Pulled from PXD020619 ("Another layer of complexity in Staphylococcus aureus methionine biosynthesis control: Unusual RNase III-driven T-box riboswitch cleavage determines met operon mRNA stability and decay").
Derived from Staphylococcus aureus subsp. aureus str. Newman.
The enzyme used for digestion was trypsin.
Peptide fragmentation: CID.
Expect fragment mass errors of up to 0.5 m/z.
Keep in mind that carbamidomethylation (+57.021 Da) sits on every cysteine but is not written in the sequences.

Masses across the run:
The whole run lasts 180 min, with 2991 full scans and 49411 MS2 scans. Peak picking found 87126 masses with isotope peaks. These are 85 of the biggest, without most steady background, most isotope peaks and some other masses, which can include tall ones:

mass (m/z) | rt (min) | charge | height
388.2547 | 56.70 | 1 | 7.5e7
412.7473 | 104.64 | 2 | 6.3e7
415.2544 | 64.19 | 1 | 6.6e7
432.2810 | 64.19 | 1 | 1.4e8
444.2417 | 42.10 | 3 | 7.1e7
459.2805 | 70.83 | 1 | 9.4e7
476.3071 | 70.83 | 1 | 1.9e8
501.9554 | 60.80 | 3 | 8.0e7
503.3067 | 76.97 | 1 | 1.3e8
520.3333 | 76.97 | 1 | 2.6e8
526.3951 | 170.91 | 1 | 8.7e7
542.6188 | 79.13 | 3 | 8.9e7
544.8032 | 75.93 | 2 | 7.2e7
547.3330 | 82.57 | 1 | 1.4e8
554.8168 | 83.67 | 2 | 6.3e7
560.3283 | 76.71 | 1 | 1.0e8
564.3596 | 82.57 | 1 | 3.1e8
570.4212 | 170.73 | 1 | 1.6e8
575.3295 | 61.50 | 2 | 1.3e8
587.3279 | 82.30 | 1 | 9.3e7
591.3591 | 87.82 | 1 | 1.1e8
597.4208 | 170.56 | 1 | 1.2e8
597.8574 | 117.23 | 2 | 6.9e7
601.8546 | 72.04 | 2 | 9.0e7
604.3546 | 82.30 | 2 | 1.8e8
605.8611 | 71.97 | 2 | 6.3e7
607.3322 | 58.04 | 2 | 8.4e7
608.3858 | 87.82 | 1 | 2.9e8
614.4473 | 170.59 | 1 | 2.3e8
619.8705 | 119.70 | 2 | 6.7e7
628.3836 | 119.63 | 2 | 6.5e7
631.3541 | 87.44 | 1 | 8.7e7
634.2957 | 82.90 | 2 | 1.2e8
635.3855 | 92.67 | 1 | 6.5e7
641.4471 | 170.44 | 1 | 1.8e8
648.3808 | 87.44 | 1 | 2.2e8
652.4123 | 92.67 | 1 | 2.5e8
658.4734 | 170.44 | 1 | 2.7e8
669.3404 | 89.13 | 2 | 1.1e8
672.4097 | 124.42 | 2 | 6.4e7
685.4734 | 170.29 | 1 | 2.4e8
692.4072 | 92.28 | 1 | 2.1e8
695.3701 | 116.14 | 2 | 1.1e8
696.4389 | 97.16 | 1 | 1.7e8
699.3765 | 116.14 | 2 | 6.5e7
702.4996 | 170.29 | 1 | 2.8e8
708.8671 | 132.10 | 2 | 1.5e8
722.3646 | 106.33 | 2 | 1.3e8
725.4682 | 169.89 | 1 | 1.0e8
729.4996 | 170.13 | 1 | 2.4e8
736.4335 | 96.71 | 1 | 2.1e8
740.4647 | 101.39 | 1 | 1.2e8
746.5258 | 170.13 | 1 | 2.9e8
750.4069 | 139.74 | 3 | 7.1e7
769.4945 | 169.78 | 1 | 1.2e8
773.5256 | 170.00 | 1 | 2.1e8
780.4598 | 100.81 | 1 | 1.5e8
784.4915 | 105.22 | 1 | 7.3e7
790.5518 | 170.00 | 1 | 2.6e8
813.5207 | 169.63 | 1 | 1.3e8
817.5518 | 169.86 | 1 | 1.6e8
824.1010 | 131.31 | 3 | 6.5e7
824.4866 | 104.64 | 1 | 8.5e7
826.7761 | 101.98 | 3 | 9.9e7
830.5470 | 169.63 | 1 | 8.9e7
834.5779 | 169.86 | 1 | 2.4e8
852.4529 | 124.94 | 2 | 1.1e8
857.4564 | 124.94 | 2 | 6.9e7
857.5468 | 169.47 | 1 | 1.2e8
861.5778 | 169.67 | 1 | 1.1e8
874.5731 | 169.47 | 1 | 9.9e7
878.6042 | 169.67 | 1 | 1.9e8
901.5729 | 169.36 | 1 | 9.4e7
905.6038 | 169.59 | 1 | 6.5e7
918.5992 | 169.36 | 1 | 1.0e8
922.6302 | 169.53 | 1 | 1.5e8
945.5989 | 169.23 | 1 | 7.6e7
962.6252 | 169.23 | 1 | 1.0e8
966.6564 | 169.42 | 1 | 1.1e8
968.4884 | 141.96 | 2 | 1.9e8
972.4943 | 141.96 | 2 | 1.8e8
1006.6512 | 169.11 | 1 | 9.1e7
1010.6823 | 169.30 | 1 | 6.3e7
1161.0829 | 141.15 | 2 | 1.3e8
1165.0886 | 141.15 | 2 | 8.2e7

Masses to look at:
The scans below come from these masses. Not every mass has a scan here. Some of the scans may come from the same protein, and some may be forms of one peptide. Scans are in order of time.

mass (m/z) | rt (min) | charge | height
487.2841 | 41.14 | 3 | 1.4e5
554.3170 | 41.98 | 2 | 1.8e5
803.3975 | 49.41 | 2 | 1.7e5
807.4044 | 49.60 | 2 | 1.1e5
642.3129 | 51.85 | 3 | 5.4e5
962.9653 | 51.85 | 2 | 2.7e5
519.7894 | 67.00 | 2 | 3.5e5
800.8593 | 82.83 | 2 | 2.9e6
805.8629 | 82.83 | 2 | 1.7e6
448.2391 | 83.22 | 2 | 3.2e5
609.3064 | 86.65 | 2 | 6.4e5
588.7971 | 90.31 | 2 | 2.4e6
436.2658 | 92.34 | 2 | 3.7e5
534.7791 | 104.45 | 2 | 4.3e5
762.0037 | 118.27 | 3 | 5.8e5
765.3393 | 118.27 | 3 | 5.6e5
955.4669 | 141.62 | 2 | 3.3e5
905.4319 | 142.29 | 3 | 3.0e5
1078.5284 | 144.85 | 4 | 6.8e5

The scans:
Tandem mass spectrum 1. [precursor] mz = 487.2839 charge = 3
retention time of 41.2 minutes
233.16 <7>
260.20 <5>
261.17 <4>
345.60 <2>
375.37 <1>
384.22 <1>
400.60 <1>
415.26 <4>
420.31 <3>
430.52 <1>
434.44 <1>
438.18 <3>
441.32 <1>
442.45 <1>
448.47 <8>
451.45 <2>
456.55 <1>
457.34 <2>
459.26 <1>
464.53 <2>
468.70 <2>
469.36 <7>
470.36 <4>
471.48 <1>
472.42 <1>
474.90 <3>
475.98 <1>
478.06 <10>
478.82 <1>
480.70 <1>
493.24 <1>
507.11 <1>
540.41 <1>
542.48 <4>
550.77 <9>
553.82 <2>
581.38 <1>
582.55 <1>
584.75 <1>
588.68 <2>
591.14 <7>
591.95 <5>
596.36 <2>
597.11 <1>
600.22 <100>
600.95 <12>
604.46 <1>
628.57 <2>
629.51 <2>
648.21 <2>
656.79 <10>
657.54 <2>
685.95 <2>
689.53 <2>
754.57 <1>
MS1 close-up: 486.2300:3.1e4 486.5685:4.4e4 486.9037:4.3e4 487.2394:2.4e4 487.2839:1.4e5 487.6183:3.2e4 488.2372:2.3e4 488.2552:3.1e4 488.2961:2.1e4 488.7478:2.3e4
Fragment ions: 420.31 y3 +VK(+8.01)R(+10.01); 260.20 y4++ +V; 550.77 y9++; 600.22 y10++ +V; 656.79 y11++ +L; 457.34 b4-H2O; 233.16 a2
Candidate: FLVDR(+10.01)EGNVVK(+8.01)R(+10.01)
Confidence: 0.99
Protein: Glutathione peroxidase homolog BsaA (bsaA, P64290)

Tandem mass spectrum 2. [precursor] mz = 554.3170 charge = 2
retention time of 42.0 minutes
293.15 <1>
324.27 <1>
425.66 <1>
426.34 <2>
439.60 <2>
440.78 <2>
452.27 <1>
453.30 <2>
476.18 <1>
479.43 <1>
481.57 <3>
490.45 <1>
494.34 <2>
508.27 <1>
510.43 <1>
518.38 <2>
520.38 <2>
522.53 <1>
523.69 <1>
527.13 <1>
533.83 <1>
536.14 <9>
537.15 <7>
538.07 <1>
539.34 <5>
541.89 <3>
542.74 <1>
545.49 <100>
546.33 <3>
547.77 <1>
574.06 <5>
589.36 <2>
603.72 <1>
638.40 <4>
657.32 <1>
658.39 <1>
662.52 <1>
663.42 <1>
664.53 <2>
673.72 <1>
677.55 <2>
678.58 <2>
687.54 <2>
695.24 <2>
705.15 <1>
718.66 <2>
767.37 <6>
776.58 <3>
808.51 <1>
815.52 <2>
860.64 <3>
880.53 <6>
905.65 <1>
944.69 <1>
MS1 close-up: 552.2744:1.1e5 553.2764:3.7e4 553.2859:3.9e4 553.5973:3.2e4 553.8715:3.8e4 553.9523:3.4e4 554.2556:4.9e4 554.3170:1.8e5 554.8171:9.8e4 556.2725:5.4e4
Fragment ions: 426.34 y3 +NHR; 539.34 y4 +I; 638.40 y5 +V; 767.37 y6 +E; 880.53 y7 +L; 440.78 y7++; 453.30 b4-NH3; 545.49 p-H2O++
Candidate: QVLEVINHR
Confidence: 0.99
Protein: HTH-type transcriptional regulator TcaR (tcaR, A6QJJ8)

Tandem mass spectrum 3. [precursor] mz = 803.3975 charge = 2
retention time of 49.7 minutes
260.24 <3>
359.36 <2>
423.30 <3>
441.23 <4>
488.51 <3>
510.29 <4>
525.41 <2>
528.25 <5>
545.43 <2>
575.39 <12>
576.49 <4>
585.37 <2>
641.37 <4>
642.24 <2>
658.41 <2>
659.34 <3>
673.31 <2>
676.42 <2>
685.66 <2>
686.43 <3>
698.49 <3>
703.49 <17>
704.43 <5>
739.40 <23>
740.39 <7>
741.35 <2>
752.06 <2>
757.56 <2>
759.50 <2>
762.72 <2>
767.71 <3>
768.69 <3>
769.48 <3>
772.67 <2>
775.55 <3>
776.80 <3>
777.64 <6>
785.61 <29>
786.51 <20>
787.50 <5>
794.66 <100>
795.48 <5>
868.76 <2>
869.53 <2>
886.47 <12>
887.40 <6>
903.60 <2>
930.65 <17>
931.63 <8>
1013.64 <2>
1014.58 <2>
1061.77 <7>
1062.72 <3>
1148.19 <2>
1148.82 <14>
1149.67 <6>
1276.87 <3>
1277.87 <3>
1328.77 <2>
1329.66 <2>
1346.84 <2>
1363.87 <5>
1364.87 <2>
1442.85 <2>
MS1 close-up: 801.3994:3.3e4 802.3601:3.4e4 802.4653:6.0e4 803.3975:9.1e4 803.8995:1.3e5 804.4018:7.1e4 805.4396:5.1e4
Fragment ions: 260.24 y2 +LK; 359.36 y3 +V; 488.51 y4 +E; 575.39 y5 +S; 703.49 y6 +Q; 930.65 y8 +QV; 1061.77 y9 +M; 1148.82 y10 +S; 1276.87 y11 +Q; 1363.87 y12 +S; 739.40 y13++ +N; 676.42 b6; 903.60 b8 +QV; 685.66 y6-H2O; 686.43 y6-NH3; 785.61 y7-NH3; 441.23 b4-NH3; 528.25 b5-NH3; 658.41 b6-H2O; 659.34 b6-NH3; 886.47 b8-NH3; 1328.77 b12-H2O; 794.66 p-H2O++; 576.49 y5 isotope; 704.43 y6 isotope; 887.40 b8-NH3 isotope; 931.63 y8 isotope; 1062.72 y9 isotope; 1149.67 y10 isotope; 1277.87 y11 isotope; 1364.87 y12 isotope
Candidate: QNSQSMQVQSEVLK
Confidence: 0.99
Protein: Alanine--tRNA ligase (alaS, A6QHF9)

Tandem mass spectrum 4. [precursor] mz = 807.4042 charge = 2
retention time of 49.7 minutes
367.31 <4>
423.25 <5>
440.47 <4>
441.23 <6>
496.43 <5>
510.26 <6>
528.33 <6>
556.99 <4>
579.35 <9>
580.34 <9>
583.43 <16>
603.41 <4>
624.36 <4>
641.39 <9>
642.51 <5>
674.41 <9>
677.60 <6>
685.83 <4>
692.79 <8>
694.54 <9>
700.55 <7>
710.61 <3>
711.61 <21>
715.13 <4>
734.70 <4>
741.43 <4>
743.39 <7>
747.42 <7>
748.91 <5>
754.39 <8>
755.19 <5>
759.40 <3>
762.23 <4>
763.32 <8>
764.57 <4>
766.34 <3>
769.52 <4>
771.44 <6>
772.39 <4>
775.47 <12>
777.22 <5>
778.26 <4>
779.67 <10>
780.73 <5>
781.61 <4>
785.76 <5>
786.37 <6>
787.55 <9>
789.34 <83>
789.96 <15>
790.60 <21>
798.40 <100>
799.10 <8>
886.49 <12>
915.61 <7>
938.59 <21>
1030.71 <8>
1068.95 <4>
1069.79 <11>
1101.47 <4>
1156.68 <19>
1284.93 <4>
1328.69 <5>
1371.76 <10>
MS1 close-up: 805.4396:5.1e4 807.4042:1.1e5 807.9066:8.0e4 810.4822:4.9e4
Against scan 3, this peptide measures about 8.01 Da heavier. Shifted by that mass: scan 3's y3 to 367.31, y4 to 496.43, y5 to 583.43, y6 to 711.61, y8 to 938.59.
Fragment ions: 367.31 y3 +VLK(+8.01); 496.43 y4 +E; 583.43 y5 +S; 711.61 y6 +Q; 938.59 y8 +QV; 1069.79 y9 +M; 1156.68 y10 +S; 1371.76 y12 +SQ; 694.54 y6-NH3; 441.23 b4-NH3; 528.33 b5-NH3; 786.37 b7-H2O; 886.49 b8-NH3; 1101.47 b10-NH3; 1328.69 b12-H2O; 798.40 p-H2O++
Candidate: QNSQSMQVQSEVLK(+8.01)
Confidence: 0.99
Protein: Alanine--tRNA ligase (alaS, A6QHF9)

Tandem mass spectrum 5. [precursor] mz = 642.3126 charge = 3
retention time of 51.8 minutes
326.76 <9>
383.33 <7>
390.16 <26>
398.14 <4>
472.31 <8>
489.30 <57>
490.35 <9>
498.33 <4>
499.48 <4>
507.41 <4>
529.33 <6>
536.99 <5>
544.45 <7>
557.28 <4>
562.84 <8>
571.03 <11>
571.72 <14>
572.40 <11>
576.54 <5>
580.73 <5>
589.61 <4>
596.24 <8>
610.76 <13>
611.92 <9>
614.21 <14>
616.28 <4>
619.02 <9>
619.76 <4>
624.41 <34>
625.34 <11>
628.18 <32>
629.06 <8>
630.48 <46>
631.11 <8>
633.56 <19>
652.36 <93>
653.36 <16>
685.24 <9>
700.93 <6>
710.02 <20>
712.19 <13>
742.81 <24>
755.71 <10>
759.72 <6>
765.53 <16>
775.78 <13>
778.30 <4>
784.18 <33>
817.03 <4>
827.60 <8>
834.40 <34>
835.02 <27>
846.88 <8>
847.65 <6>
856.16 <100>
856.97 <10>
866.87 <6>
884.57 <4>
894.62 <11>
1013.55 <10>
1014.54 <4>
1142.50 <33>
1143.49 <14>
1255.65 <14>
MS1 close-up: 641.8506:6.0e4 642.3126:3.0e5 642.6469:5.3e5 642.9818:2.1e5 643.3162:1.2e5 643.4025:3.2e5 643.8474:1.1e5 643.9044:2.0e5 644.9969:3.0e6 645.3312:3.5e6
Fragment ions: 390.16 y3 +NTR; 489.30 y4 +V; 652.36 y5 +Y; 326.76 y5++; 765.53 y6 +I; 383.33 y6++; 894.62 y7 +E; 712.19 y12++; 755.71 y13++ +S; 784.18 y14++ +G; 834.40 y15++ +T; 580.73 b11++; 472.31 y4-NH3; 398.14 b4-H2O; 614.21 b6-H2O; 685.24 b7-H2O; 1013.55 b10-H2O; 507.41 b10-H2O++; 1142.50 b11-H2O; 571.72 b11-H2O++; 1255.65 b12-H2O; 710.02 b13-H2O++; 490.35 y4 isotope; 653.36 y5 isotope; 1014.54 b10-H2O isotope; 1143.49 b11-H2O isotope
Candidate: EQTGSEAKAEEIYVNTR
Confidence: 0.99
Protein: L-lactate dehydrogenase 2 (ldh2, A6QK89)

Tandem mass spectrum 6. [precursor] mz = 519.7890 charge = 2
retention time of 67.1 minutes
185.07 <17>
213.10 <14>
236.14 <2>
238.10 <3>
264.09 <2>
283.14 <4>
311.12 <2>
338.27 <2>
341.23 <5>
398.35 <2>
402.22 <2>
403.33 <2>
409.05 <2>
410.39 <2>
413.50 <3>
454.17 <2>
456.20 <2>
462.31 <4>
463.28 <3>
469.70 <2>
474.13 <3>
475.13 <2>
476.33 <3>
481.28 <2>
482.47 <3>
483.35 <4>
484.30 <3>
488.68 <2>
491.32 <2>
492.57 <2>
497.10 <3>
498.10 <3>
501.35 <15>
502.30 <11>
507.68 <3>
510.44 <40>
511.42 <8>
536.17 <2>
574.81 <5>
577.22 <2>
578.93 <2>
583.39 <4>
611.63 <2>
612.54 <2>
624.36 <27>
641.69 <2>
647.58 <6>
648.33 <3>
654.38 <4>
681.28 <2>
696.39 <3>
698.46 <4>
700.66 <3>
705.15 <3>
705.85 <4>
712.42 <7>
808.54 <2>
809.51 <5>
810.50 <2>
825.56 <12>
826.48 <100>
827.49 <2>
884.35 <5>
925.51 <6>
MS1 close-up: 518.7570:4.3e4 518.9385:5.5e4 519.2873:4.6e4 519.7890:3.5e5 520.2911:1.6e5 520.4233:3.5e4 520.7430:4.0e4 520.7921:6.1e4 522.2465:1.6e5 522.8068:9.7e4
Fragment ions: 341.23 y2 +WK(+8.01); 583.39 y4 +EI; 712.42 y5 +E; 826.48 y6 +N; 925.51 y7 +V; 213.10 b2 +LV; 456.20 b4 +NE; 698.46 b6 +EI; 809.51 y6-NH3; 681.28 b6-NH3; 185.07 a2; 510.44 p-H2O++; 810.50 y6-NH3 isotope; 827.49 y6 isotope
Candidate: LVNEEIWK(+8.01)
Confidence: 0.99
Protein: Alanine--tRNA ligase (alaS, A6QHF9)

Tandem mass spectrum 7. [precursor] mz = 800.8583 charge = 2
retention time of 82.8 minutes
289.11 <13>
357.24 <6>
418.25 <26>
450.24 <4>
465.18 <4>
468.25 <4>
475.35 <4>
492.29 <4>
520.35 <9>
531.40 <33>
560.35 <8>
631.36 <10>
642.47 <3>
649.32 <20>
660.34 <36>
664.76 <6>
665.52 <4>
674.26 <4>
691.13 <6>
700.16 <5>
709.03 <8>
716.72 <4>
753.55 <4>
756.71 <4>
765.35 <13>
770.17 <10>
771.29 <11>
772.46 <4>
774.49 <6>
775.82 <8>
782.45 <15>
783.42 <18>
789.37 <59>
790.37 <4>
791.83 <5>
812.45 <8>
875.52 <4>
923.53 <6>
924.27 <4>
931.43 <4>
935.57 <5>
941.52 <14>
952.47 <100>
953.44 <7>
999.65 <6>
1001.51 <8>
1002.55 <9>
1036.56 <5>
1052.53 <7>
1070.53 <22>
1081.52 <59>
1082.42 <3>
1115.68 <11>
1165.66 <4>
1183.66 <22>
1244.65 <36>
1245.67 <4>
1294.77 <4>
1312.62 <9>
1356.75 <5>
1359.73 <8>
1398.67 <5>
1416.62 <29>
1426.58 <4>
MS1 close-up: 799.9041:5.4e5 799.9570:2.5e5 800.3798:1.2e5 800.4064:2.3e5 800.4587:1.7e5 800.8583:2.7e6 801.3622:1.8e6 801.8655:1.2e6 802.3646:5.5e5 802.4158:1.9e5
Fragment ions: 289.11 y2 +NR; 418.25 y3 +E; 531.40 y4 +I; 660.34 y5 +E; 789.37 y6 +E; 952.47 y7 +Y; 1081.52 y8 +E; 1244.65 y9 +Y; 1359.73 y10 +D; 1416.62 y11 +G; 709.03 y11++; 765.35 y12++ +L; 357.24 b4; 520.35 b5 +Y; 649.32 b6 +E; 812.45 b7 +Y; 941.52 b8 +E; 1070.53 b9 +E; 1183.66 b10 +I; 1312.62 b11 +E; 1426.58 b12 +N; 642.47 y5-H2O; 631.36 b6-H2O; 923.53 b8-H2O; 1052.53 b9-H2O; 1165.66 b10-H2O; 492.29 a5; 790.37 y6 isotope; 953.44 y7 isotope; 1082.42 y8 isotope; 1245.67 y9 isotope
Candidate: ALGDYEYEEIENR
Confidence: 0.99
Protein: Probable DNA-directed RNA polymerase subunit delta (rpoE, A6QIX2)

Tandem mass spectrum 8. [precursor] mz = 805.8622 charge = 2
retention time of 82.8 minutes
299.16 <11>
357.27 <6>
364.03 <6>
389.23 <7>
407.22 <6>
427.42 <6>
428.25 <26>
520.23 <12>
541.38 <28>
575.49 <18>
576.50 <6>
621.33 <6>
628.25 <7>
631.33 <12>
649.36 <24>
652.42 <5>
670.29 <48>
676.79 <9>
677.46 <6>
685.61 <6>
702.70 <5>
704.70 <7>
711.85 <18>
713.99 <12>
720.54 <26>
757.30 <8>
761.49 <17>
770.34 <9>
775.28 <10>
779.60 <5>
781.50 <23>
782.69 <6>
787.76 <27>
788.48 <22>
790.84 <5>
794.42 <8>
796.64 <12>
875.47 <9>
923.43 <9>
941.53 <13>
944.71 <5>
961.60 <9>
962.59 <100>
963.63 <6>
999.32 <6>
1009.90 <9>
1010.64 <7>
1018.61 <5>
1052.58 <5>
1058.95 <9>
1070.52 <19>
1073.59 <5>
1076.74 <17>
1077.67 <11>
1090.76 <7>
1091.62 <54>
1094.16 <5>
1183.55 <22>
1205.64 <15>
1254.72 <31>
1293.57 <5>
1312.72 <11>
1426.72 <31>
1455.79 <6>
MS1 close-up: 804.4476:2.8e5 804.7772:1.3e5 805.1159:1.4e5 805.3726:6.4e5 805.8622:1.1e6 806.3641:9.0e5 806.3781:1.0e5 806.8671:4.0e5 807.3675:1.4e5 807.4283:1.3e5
Compared with scan 7, this peptide measures about 10.01 Da heavier. Recurring here: that scan's b4, b5, b6, b8, b9, b10 and b11. Shifted by that mass: that scan's y2 to 299.16, y3 to 428.25, y4 to 541.38, y5 to 670.29, y7 to 962.59.
Fragment ions: 299.16 y2 +NR(+10.01); 428.25 y3 +E; 541.38 y4 +I; 670.29 y5 +E; 962.59 y7 +YE; 1091.62 y8 +E; 1254.72 y9 +Y; 685.61 y10++ +D; 1426.72 y11 +G; 713.99 y11++; 770.34 y12++ +L; 357.27 b4; 520.23 b5 +Y; 649.36 b6 +E; 941.53 b8 +YE; 1070.52 b9 +E; 1183.55 b10 +I; 1312.72 b11 +E; 652.42 y5-H2O; 781.50 y6-H2O; 1073.59 y8-H2O; 761.49 y12-H2O++; 631.33 b6-H2O; 794.42 b7-H2O; 923.43 b8-H2O; 1052.58 b9-H2O; 621.33 a6; 782.69 y6-H2O isotope; 963.63 y7 isotope
Candidate: ALGDYEYEEIENR(+10.01)
Confidence: 0.99
Protein: Probable DNA-directed RNA polymerase subunit delta (rpoE, A6QIX2)

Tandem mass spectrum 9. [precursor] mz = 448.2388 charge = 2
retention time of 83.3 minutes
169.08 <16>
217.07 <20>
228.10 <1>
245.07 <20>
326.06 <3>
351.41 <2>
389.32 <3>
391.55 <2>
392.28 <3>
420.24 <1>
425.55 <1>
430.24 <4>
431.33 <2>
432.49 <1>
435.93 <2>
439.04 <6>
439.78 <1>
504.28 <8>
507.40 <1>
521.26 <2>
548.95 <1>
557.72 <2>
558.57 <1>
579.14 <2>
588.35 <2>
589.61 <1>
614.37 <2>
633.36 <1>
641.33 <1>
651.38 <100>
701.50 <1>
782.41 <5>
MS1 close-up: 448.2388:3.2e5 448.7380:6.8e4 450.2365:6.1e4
Fragment ions: 389.32 y3 +TLR; 504.28 y4 +D; 651.38 y5 +F; 326.06 y5++; 782.41 y6 +M; 245.07 b2 +LM; 392.28 b3 +F; 217.07 a2
Candidate: LMFDTLR
Confidence: 0.99
Protein: Peptidase M16 family protein (NWMN_1188, A0A0H3K8A8)

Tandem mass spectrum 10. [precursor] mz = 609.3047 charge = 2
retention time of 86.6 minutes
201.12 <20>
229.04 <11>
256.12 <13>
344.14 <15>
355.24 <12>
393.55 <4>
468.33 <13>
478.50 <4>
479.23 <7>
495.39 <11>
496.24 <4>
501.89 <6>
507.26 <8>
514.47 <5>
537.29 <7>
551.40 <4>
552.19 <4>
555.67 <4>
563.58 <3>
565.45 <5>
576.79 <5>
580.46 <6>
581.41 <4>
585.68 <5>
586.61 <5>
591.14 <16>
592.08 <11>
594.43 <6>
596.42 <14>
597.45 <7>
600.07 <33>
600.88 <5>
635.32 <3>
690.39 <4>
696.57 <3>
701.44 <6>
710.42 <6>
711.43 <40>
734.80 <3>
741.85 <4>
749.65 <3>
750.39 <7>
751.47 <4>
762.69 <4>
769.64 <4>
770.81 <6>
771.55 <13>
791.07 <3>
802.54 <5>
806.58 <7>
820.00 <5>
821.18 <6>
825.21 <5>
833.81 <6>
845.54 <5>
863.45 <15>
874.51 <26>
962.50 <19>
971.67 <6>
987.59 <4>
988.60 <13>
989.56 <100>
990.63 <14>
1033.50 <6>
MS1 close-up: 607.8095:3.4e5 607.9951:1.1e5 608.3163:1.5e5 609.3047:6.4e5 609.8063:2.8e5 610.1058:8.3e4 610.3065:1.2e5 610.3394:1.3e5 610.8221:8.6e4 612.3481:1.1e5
Fragment ions: 256.12 y2 +AR(+10.01); 355.24 y3 +V; 468.33 y4 +I; 596.42 y5 +Q; 711.43 y6 +D; 874.51 y7 +Y; 989.56 y8 +D; 495.39 y8++; 229.04 b2 +DI; 344.14 b3 +D; 507.26 b4 +Y; 750.39 b6 +DQ; 863.45 b7 +I; 962.50 b8 +V; 1033.50 b9 +A; 201.12 a2; 479.23 a4; 600.07 p-H2O++; 597.45 y5 isotope; 751.47 b6 isotope; 990.63 y8 isotope
Candidate: DIDYDQIVAR(+10.01)
Confidence: 0.99
Protein: Haloacid dehalogenase-like hydrolase (NWMN_2221, A0A0H3KIF3)

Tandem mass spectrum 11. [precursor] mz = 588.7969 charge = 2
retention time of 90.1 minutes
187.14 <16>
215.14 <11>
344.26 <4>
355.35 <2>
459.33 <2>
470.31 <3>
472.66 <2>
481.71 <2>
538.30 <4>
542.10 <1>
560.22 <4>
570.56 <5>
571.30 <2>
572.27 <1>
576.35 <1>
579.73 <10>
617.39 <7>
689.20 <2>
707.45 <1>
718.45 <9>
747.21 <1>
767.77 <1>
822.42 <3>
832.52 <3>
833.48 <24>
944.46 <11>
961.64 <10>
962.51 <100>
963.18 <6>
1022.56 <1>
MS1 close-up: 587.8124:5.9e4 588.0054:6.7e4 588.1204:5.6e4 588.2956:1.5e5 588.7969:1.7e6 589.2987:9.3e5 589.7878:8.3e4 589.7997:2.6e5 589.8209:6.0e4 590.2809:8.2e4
Fragment ions: 355.35 y3 +SIK(+8.01); 470.31 y4 +D; 617.39 y5 +F; 718.45 y6 +T; 833.48 y7 +D; 962.51 y8 +E; 538.30 y9++ +L; 215.14 b2 +TL; 344.26 b3 +E; 459.33 b4 +D; 560.22 b5 +T; 707.45 b6 +F; 822.42 b7 +D; 1022.56 b9 +SI; 944.46 y8-H2O; 187.14 a2; 579.73 p-H2O++
Candidate: TLEDTFDSIK(+8.01)
Confidence: 0.99
Protein: L-lactate dehydrogenase 2 (ldh2, A6QK89)

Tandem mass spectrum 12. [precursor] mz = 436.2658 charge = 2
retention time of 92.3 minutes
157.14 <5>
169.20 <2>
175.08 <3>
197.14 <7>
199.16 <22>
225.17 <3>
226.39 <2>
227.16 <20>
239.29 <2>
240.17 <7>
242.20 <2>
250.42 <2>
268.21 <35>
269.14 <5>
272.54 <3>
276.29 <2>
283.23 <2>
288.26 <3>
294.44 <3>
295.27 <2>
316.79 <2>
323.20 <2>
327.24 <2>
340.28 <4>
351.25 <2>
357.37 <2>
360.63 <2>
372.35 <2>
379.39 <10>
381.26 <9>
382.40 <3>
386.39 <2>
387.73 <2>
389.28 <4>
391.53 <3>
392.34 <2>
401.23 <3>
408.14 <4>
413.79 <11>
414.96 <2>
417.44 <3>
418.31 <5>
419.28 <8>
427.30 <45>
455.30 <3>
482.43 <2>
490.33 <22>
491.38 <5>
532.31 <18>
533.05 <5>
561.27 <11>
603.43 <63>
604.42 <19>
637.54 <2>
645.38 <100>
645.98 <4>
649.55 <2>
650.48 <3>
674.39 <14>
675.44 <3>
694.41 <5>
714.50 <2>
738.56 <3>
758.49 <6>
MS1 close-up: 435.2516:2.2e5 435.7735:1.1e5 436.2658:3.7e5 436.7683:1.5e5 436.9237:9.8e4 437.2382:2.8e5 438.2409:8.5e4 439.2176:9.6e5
Fragment ions: 175.08 y1 +R; 288.26 y2 +L; 417.44 y3 +E; 532.31 y4 +D; 645.38 y5 +L; 758.49 y6 +L; 227.16 b2 +LL; 340.28 b3 +L; 455.30 b4 +D; 157.14 y1-H2O; 199.16 a2; 427.30 p-H2O++
Candidate: LLLDELR
Confidence: 0.98
Protein: Peptidase M16 family protein (NWMN_1188, A0A0H3K8A8)

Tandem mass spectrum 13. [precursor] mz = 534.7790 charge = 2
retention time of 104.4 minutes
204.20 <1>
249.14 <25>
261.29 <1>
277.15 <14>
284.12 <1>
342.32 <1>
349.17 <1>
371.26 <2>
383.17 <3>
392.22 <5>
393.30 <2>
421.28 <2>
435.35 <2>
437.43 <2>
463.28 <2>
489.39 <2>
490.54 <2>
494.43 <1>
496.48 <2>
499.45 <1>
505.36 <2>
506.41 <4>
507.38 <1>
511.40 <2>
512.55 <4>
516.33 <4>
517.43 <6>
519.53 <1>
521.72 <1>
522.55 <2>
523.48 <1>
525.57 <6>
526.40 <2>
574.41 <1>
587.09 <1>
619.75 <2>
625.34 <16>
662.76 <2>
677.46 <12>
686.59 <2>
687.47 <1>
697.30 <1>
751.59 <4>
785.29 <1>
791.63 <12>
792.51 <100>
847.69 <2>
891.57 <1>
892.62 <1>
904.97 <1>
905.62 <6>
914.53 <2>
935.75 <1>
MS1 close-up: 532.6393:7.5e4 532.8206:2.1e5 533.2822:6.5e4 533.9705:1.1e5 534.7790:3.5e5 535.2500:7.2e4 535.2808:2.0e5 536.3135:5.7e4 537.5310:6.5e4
Fragment ions: 383.17 y3 +VEK(+8.01); 677.46 y5 +FF; 792.51 y6 +D; 905.62 y7 +L; 277.15 b2 +YL; 392.22 b3 +D; 914.53 b7; 249.14 a2; 393.30 b3 isotope
Candidate: YLDFFVEK(+8.01)
Confidence: 0.99
Protein: Alanine--tRNA ligase (alaS, A6QHF9)

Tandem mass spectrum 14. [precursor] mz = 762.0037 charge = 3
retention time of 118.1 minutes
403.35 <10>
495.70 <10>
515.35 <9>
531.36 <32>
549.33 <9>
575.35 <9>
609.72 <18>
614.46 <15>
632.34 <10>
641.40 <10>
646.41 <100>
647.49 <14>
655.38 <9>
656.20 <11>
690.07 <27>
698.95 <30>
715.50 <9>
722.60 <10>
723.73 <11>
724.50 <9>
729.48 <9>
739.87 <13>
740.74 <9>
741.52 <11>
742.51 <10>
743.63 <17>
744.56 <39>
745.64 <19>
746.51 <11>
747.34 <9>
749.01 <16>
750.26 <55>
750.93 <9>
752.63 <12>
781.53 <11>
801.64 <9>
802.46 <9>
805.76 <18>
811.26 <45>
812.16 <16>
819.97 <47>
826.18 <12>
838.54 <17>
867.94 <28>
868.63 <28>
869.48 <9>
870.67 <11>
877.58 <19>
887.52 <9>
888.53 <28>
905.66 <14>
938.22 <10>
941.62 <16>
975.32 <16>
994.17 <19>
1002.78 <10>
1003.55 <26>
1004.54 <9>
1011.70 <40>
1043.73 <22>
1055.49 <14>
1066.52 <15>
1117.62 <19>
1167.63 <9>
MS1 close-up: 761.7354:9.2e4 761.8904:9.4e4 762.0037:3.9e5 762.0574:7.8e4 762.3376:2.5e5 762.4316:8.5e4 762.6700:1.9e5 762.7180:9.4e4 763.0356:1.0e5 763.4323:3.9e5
Fragment ions: 403.35 y3 +VER; 531.36 y4 +Q; 646.41 y5 +D; 888.53 y7 +EI; 1003.55 y8 +D; 1117.62 y9 +N; 752.63 y13++; 826.18 y14++ +F; 938.22 y16++ +SH; 1011.70 y17++ +F; 1066.52 b9; 1167.63 b10 +T; 641.40 b11++ +N; 698.95 b12++ +D; 819.97 b14++ +EI; 877.58 b15++ +D; 941.62 b16++ +Q; 1055.49 b18++ +VE; 741.52 y6-H2O; 647.49 y5 isotope; 1004.54 y8 isotope
Candidate: FDFSHFGPMTNDEIDQVER
Confidence: 0.99
Protein: Alanine--tRNA ligase (alaS, A6QHF9)

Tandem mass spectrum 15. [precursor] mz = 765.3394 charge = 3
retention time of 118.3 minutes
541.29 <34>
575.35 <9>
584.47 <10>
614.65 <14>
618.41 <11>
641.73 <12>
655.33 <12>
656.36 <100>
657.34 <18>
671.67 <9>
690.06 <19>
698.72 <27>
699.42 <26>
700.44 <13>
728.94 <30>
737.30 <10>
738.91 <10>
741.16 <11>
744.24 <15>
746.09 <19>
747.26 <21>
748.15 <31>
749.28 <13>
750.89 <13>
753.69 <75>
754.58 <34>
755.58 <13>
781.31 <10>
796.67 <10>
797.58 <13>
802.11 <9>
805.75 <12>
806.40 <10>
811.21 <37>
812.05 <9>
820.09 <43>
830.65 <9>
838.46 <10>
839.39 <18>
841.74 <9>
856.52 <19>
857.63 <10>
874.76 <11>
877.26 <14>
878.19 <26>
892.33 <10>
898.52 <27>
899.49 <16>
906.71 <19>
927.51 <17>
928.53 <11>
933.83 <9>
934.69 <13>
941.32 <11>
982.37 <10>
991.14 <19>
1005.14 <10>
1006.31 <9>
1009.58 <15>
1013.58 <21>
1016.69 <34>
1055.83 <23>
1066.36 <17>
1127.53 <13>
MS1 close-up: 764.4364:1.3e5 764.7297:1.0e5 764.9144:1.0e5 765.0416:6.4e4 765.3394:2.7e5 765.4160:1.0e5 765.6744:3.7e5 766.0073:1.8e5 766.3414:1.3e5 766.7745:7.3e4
Relative to scan 14, this peptide measures about 10.01 Da heavier. Recurring here: scan 14's b14++. Moved by the same mass: that scan's y4 to 541.29, y5 to 656.36, y7 to 898.52, y8 to 1013.58, y9 to 1127.53.
Fragment ions: 541.29 y4; 656.36 y5 +D; 898.52 y7 +EI; 1013.58 y8 +D; 1127.53 y9 +N; 728.94 y12++ +PMT; 1016.69 y17++; 781.31 b6; 838.46 b7 +G; 584.47 b10++ +PMT; 820.09 b14++; 991.14 b17++ +DQV; 657.34 y5 isotope
Candidate: FDFSHFGPMTNDEIDQVER(+10.01)
Confidence: 0.99
Protein: Alanine--tRNA ligase (alaS, A6QHF9)

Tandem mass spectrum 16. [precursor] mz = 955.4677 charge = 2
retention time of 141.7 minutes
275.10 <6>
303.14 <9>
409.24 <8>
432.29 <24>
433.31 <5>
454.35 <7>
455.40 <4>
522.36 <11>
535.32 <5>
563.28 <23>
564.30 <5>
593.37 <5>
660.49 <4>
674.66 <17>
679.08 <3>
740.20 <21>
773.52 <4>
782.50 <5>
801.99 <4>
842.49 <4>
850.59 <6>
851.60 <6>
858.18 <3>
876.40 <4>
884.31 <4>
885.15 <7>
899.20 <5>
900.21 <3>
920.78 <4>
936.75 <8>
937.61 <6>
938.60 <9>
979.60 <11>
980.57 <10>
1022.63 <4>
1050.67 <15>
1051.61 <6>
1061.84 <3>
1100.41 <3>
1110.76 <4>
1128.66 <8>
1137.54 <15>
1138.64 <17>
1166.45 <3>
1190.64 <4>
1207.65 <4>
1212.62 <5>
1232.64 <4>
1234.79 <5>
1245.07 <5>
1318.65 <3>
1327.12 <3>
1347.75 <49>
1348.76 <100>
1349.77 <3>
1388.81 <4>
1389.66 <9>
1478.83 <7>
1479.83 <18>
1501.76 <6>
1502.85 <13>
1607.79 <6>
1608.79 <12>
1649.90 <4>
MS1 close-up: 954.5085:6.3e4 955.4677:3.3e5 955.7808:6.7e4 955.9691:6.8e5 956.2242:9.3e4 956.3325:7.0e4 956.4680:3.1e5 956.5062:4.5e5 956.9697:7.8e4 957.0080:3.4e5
Fragment ions: 409.24 y3 +FDK; 522.36 y4 +L; 593.37 y5 +A; 850.59 y7 +EQ; 979.60 y8 +E; 1050.67 y9 +A; 1137.54 y10 +S; 1347.75 y12 +PL; 674.66 y12++; 1478.83 y13 +M; 740.20 y13++; 1607.79 y14 +E; 303.14 b2 +(+26.02)-IY; 432.29 b3 +E; 563.28 b4 +M; 660.49 b5 +P; 773.52 b6 +L; 1388.81 b12; 1501.76 b13 +L; 1232.64 y11-H2O; 842.49 b7-H2O; 535.32 a4; 433.31 b3 isotope; 564.30 b4 isotope; 1051.61 y9 isotope
Candidate: (+26.02)-IYEMPLSAEEQALFDK
Confidence: 0.85
Protein: L-lactate dehydrogenase 2 (ldh2, A6QK89)

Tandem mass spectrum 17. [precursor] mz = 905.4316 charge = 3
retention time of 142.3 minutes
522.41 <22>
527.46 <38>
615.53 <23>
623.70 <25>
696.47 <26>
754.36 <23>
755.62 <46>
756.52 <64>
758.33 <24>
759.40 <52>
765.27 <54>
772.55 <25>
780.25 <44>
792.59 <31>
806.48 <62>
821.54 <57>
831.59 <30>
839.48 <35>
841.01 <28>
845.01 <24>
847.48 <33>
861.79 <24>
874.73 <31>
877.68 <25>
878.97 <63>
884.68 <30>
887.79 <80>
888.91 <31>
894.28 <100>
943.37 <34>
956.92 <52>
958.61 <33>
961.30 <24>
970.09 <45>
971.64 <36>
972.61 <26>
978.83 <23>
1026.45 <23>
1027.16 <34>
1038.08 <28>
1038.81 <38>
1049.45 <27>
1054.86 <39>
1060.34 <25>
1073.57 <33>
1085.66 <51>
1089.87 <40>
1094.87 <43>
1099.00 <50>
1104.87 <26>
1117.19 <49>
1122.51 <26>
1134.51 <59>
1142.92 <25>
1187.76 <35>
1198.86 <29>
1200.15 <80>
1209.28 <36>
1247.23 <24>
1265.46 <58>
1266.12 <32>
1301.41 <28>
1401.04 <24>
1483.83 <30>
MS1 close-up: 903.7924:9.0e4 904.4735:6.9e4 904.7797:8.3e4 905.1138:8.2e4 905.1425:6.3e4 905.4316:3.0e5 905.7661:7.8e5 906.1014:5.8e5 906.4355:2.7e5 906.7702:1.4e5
Fragment ions: 527.46 y4; 755.62 y6 +DI; 884.68 y7 +E; 971.64 y8 +S; 1085.66 y9 +N; 1198.86 y10 +L; 765.27 y13++ +TND; 821.54 y14++ +I; 878.97 y15++ +D; 943.37 y16++ +Q; 978.83 y17++ +A; 1265.46 y22++; 958.61 b9; 1073.57 b10 +D; 1038.08 b19++; 1094.87 b20++ +I; 972.61 y8 isotope
Candidate: NAIMTDIAQDITNDLNSEDIENVR(+10.01)
Confidence: 0.99
Protein: HTH-type transcriptional regulator TcaR (tcaR, A6QJJ8)

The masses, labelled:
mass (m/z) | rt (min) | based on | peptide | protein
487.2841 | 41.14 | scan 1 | FLVDR(+10.01)EGNVVK(+8.01)R(+10.01) | bsaA
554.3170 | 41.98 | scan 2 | QVLEVINHR | tcaR
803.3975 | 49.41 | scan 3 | QNSQSMQVQSEVLK | alaS
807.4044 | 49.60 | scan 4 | QNSQSMQVQSEVLK(+8.01) | alaS
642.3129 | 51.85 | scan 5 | EQTGSEAKAEEIYVNTR | ldh2
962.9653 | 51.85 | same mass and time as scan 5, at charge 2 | EQTGSEAKAEEIYVNTR | ldh2
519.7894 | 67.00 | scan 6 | LVNEEIWK(+8.01) | alaS
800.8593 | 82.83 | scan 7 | ALGDYEYEEIENR | rpoE
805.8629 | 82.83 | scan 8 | ALGDYEYEEIENR(+10.01) | rpoE
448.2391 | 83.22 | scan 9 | LMFDTLR | Peptidase M16 family protein (A0A0H3K8A8)
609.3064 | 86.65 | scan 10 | DIDYDQIVAR(+10.01) | Haloacid dehalogenase-like hydrolase (A0A0H3KIF3)
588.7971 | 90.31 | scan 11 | TLEDTFDSIK(+8.01) | ldh2
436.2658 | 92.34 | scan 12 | LLLDELR | Peptidase M16 family protein (A0A0H3K8A8)
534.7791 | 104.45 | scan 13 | YLDFFVEK(+8.01) | alaS
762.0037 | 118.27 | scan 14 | FDFSHFGPMTNDEIDQVER | alaS
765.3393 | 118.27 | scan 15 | FDFSHFGPMTNDEIDQVER(+10.01) | alaS
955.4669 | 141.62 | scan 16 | (+26.02)-IYEMPLSAEEQALFDK | ldh2
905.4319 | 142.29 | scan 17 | NAIMTDIAQDITNDLNSEDIENVR(+10.01) | tcaR
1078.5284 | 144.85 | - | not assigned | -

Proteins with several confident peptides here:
- Scans 2 and 17: 2 peptides of HTH-type transcriptional regulator TcaR (tcaR, A6QJJ8). These scans cover residues 111-143 of its 151 residues.
- Scans 3, 4, 6, 13, 14 and 15: 4 peptides of Alanine--tRNA ligase (alaS, A6QHF9). These scans cover residues 13-20, 437-450 and 597-623 of its 876 residues.
- Scans 5, 11 and 16: 3 peptides of L-lactate dehydrogenase 2 (ldh2, A6QK89). These scans cover residues 202-218, 286-301 and 305-314 of its 319 residues.
- Scans 9 and 12: 2 peptides of Peptidase M16 family protein (NWMN_1188, A0A0H3K8A8). These scans cover residues 154-160 and 338-344 of its 428 residues.